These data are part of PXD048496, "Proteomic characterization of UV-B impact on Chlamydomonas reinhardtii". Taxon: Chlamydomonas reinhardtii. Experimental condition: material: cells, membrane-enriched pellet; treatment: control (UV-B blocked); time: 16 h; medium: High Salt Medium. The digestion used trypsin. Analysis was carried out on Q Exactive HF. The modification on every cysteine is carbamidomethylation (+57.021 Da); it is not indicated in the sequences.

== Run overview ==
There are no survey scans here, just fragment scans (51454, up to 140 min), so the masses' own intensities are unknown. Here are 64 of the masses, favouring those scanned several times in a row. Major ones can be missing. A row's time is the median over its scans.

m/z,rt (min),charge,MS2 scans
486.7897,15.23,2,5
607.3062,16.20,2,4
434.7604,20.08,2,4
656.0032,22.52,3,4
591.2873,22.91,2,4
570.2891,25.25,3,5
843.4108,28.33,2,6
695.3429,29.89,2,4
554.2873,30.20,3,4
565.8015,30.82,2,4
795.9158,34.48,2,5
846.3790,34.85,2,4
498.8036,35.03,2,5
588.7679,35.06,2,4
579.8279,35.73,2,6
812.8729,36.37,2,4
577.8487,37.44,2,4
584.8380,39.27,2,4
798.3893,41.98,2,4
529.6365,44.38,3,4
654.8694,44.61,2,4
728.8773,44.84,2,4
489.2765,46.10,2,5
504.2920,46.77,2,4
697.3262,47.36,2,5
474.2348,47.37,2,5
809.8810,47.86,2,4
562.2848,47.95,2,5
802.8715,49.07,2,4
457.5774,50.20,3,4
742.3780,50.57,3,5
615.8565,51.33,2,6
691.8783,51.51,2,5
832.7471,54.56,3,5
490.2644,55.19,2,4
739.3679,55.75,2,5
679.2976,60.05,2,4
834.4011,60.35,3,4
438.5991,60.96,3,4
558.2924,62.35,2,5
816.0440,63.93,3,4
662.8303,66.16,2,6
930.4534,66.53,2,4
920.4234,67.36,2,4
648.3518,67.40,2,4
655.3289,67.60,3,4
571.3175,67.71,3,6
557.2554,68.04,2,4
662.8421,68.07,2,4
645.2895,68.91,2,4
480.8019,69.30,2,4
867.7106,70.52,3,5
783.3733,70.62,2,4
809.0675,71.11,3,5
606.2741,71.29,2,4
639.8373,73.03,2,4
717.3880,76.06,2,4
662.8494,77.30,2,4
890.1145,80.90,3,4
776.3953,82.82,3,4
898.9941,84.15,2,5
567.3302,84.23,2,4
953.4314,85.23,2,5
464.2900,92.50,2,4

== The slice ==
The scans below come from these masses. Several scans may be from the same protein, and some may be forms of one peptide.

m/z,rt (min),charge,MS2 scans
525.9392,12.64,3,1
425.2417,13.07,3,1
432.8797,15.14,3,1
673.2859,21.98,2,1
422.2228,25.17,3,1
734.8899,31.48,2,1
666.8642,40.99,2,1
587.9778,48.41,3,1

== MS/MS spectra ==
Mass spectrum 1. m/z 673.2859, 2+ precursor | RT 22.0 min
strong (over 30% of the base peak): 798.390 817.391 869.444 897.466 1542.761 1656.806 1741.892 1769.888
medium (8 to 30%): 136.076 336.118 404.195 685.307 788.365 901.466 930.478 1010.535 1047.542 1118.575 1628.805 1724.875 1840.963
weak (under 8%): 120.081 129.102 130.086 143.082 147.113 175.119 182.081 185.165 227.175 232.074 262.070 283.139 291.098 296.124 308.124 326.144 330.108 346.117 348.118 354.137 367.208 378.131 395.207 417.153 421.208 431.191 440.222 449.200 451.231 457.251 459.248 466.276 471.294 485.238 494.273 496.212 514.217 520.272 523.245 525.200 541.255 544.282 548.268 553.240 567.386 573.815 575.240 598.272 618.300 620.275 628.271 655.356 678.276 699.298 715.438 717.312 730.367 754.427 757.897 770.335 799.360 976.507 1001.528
Best hit: AAGGSSTGGAAFDNY (90%)
From: Phototropin (PHOT, Q8LPD9)
Fragment assignments: 120.081 (Imm-F) | 136.076 (Imm-Y) | 143.082 (b2) | 182.081 (y1) | 296.124 (y2) | 326.144 (b5-H2O) | 431.191 (b6) | 514.217 (b7-H2O) | 628.271 (b9-H2O) | 699.298 (b10-H2O) | 717.312 (b10) | 770.335 (b11-H2O) | 788.365 (b11)
Further peaks fit a co-eluting peptide: ACNAISWSPQGR/2 at m/z 673.82, with 175.119 (y1) | 232.074 (b2) | 346.117 (b3) | 417.153 (b4) | 457.251 (y4) | 544.282 (y5) | 730.367 (y6) | 817.391 (y7) | 930.478 (y8)

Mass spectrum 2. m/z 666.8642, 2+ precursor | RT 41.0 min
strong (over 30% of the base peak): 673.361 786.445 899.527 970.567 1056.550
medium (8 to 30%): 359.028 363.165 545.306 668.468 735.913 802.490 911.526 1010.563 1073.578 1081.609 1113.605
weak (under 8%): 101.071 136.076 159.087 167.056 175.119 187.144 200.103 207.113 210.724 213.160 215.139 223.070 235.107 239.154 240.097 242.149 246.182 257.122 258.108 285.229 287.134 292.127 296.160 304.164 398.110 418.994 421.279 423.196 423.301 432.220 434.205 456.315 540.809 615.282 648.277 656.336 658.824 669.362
Best hit: AYQALLQLQER (99%)
From: Phototropin (PHOT, Q8LPD9)
Fragment assignments: 101.071 (Imm-Q) | 136.076 (Imm-Y) | 175.119 (y1) | 200.103 (QA internal) | 207.113 (a2) | 235.107 (b2) | 240.097 (QE-H2O internal) | 242.149 (LQ internal) | 258.108 (QE internal) | 287.134 (y2-NH3) | 292.127 (YQ internal) | 304.164 (y2) | 363.165 (b3) | 432.220 (y3) | 434.205 (b4) | 540.809 (y9-H2O^2) | 545.306 (y4) | 656.336 (y5-NH3) | 673.361 (y5) | 786.445 (y6) | 899.527 (y7) | 970.567 (y8) | 1081.609 (y9-NH3)

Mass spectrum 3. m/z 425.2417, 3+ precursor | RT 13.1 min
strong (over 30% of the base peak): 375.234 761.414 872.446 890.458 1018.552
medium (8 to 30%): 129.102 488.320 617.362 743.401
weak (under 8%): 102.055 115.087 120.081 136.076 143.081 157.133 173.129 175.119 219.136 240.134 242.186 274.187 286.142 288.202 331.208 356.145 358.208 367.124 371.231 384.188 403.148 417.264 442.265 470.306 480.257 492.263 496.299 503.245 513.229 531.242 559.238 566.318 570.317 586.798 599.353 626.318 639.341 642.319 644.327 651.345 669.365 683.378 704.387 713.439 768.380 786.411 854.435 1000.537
Best hit: AAIKEGSELTVR (99%)
From: Phototropin (PHOT, Q8LPD9)
Fragment assignments: 102.055 (Imm-E) | 115.087 (a2) | 143.081 (b2) | 175.119 (y1) | 242.186 (IK internal) | 274.187 (y2) | 358.208 (y3-NH3) | 371.231 (IKE internal) | 375.234 (y3) | 403.148 (EGSE internal) | 442.265 (AIKE internal) | 470.306 (y4-H2O) | 488.320 (y4) | 566.318 (y10^2) | 599.353 (y5-H2O) | 617.362 (y5) | 639.341 (b7-H2O) | 704.387 (y6) | 743.401 (y7-H2O) | 761.414 (y7) | 872.446 (y8-H2O) | 890.458 (y8) | 1000.537 (b10) | 1018.552 (y9)

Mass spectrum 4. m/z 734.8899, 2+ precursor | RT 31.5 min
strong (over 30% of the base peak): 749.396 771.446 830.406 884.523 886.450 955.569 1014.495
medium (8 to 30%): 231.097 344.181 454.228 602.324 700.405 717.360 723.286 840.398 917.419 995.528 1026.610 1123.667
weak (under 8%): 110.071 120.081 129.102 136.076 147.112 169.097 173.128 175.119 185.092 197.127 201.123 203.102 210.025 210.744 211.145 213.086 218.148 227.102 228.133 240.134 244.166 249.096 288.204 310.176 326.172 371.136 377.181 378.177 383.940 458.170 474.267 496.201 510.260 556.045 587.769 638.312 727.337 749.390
Best hit: ETDPAAIAQQGVLR (99%)
From: Signal recognition particle 54 kDa protein (CHLRE_13g569200v5, A8HS79)
Fragment assignments: 175.119 (y1) | 203.102 (a2) | 213.086 (b2-H2O) | 231.097 (b2) | 240.134 (PAA internal) | 288.204 (y2) | 496.201 (b5-H2O) | 700.405 (y6) | 771.446 (y7) | 884.523 (y8) | 955.569 (y9) | 1026.610 (y10) | 1123.667 (y11)

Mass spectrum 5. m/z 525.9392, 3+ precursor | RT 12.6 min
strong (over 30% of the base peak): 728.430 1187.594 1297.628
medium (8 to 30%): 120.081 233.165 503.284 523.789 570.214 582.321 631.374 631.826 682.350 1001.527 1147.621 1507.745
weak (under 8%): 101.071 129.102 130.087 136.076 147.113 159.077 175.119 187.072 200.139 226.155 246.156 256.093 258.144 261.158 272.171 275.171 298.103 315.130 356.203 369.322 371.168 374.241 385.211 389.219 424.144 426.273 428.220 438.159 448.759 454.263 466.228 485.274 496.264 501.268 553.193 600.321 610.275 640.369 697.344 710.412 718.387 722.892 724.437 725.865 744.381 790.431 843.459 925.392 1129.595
Best hit: FLQGEGTDPKEVQK (99%)
From: Phototropin (PHOT, Q8LPD9)
Fragment assignments: 101.071 (Imm-Q) | 120.081 (Imm-F) | 129.102 (y1-H2O) | 130.087 (y1-NH3) | 147.113 (y1) | 159.077 (GT internal) | 187.072 (GE internal) | 226.155 (PK internal) | 233.165 (a2) | 258.144 (y2-NH3) | 261.158 (b2) | 275.171 (y2) | 315.130 (QGE internal) | 356.203 (y6-NH3^2) | 374.241 (y3) | 389.219 (b3) | 454.263 (PKEV internal) | 485.274 (y4-H2O) | 501.268 (y9^2) | 503.284 (y4) | 582.321 (PKEVQ internal) | 631.374 (y5) | 728.430 (y6) | 843.459 (y7) | 1001.527 (y9) | 1187.594 (y11) | 1297.628 (y12-H2O)

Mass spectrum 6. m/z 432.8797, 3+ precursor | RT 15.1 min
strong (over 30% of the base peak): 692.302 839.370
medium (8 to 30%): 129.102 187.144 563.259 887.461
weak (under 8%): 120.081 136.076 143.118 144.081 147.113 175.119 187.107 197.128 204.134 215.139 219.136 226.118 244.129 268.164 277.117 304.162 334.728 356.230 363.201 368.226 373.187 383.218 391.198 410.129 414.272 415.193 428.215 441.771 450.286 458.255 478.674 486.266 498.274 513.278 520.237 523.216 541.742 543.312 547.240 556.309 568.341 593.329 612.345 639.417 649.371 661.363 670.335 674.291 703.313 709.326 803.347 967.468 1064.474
Best hit: TLDKFEMQER (99%)
From: Phototropin (PHOT, Q8LPD9)
Fragment assignments: 120.081 (Imm-F) | 175.119 (y1) | 187.144 (a2) | 197.128 (b2-H2O) | 215.139 (b2) | 244.129 (DK internal) | 277.117 (FE internal) | 304.162 (y2) | 391.198 (DKF internal) | 415.193 (y3-NH3) | 458.255 (b4) | 520.237 (DKFE internal) | 541.742 (y8^2) | 563.259 (y4) | 674.291 (y5-H2O) | 692.302 (y5) | 839.370 (y6) | 967.468 (y7) | 1064.474 (y8-H2O)

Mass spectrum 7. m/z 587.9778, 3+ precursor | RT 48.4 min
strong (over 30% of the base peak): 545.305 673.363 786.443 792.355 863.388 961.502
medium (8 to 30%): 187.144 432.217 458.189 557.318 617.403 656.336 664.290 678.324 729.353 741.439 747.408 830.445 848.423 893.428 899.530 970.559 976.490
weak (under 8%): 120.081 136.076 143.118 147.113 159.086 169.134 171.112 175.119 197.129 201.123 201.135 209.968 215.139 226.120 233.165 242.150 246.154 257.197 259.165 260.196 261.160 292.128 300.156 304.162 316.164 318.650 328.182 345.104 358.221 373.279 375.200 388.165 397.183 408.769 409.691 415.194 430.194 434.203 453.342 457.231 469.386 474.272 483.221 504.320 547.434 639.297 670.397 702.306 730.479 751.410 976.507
Relative to scan 2, this peptide measures about 429.20 Da heavier. Shared peaks include scan 2's y1, y2, y3, y4, y5, y6, y7 and y8. Moved by the same mass: that scan's b2 to 664.290 (b6 here), b3 to 792.355 (b7 here), b4 to 863.388 (b8 here).
Best hit: ADDKAYQALLQLQER (99%)
From: Phototropin (PHOT, Q8LPD9)
Fragment assignments: 136.076 (Imm-Y) | 175.119 (y1) | 242.150 (LQ internal) | 292.128 (YQ internal) | 304.162 (y2) | 328.182 (y5-H2O^2) | 388.165 (b7-NH3^2) | 415.194 (y3-NH3) | 430.194 (b4) | 432.217 (y3) | 434.203 (AYQA internal) | 483.221 (b5-H2O) | 545.305 (y4) | 656.336 (y5-NH3) | 664.290 (b6) | 673.363 (y5) | 786.443 (y6) | 792.355 (b7) | 863.388 (b8) | 899.530 (y7) | 970.559 (y8)

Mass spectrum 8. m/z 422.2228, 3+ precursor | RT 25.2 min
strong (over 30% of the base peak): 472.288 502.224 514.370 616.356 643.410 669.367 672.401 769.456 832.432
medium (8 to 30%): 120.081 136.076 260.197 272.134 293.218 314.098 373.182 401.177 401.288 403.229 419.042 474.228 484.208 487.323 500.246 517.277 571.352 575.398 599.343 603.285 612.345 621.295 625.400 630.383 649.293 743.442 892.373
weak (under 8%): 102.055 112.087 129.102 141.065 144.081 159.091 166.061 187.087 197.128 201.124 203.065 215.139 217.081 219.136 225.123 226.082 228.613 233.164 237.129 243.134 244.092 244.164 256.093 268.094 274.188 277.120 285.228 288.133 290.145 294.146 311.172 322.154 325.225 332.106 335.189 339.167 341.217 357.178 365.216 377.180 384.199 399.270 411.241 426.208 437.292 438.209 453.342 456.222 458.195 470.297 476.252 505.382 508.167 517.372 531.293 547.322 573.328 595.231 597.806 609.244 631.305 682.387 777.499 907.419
Best hit: RDETFENIIK (99%)
From: Phototropin (PHOT, Q8LPD9)
Fragment assignments: 102.055 (Imm-E) | 112.087 (Imm-R-NH3) | 120.081 (Imm-F) | 129.102 (y1-H2O) | 244.164 (y4^2) | 260.197 (y2) | 272.134 (b2) | 373.182 (a3) | 401.177 (b3) | 470.297 (y4-NH3) | 474.228 (a4) | 484.208 (b4-H2O) | 487.323 (y4) | 502.224 (b4) | 599.343 (y5-NH3) | 621.295 (a5) | 649.293 (b5) | 892.373 (b7)

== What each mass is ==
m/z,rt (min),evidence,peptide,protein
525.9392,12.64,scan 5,FLQGEGTDPKEVQK,PHOT
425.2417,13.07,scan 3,AAIKEGSELTVR,PHOT
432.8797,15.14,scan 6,TLDKFEMQER,PHOT
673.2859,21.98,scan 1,AAGGSSTGGAAFDNY,PHOT
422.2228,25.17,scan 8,RDETFENIIK,PHOT
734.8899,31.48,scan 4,ETDPAAIAQQGVLR,Signal recognition particle 54 kDa protein (A8HS79)
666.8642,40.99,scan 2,AYQALLQLQER,PHOT
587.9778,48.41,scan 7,ADDKAYQALLQLQER,PHOT

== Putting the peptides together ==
- Scans 1, 2, 3, 5, 6, 7 and 8: 7 peptides of Phototropin (PHOT, Q8LPD9). These scans cover residues 59-72, 268-279, 381-395, 434-443, 657-666 and 735-749 of its 749 residues.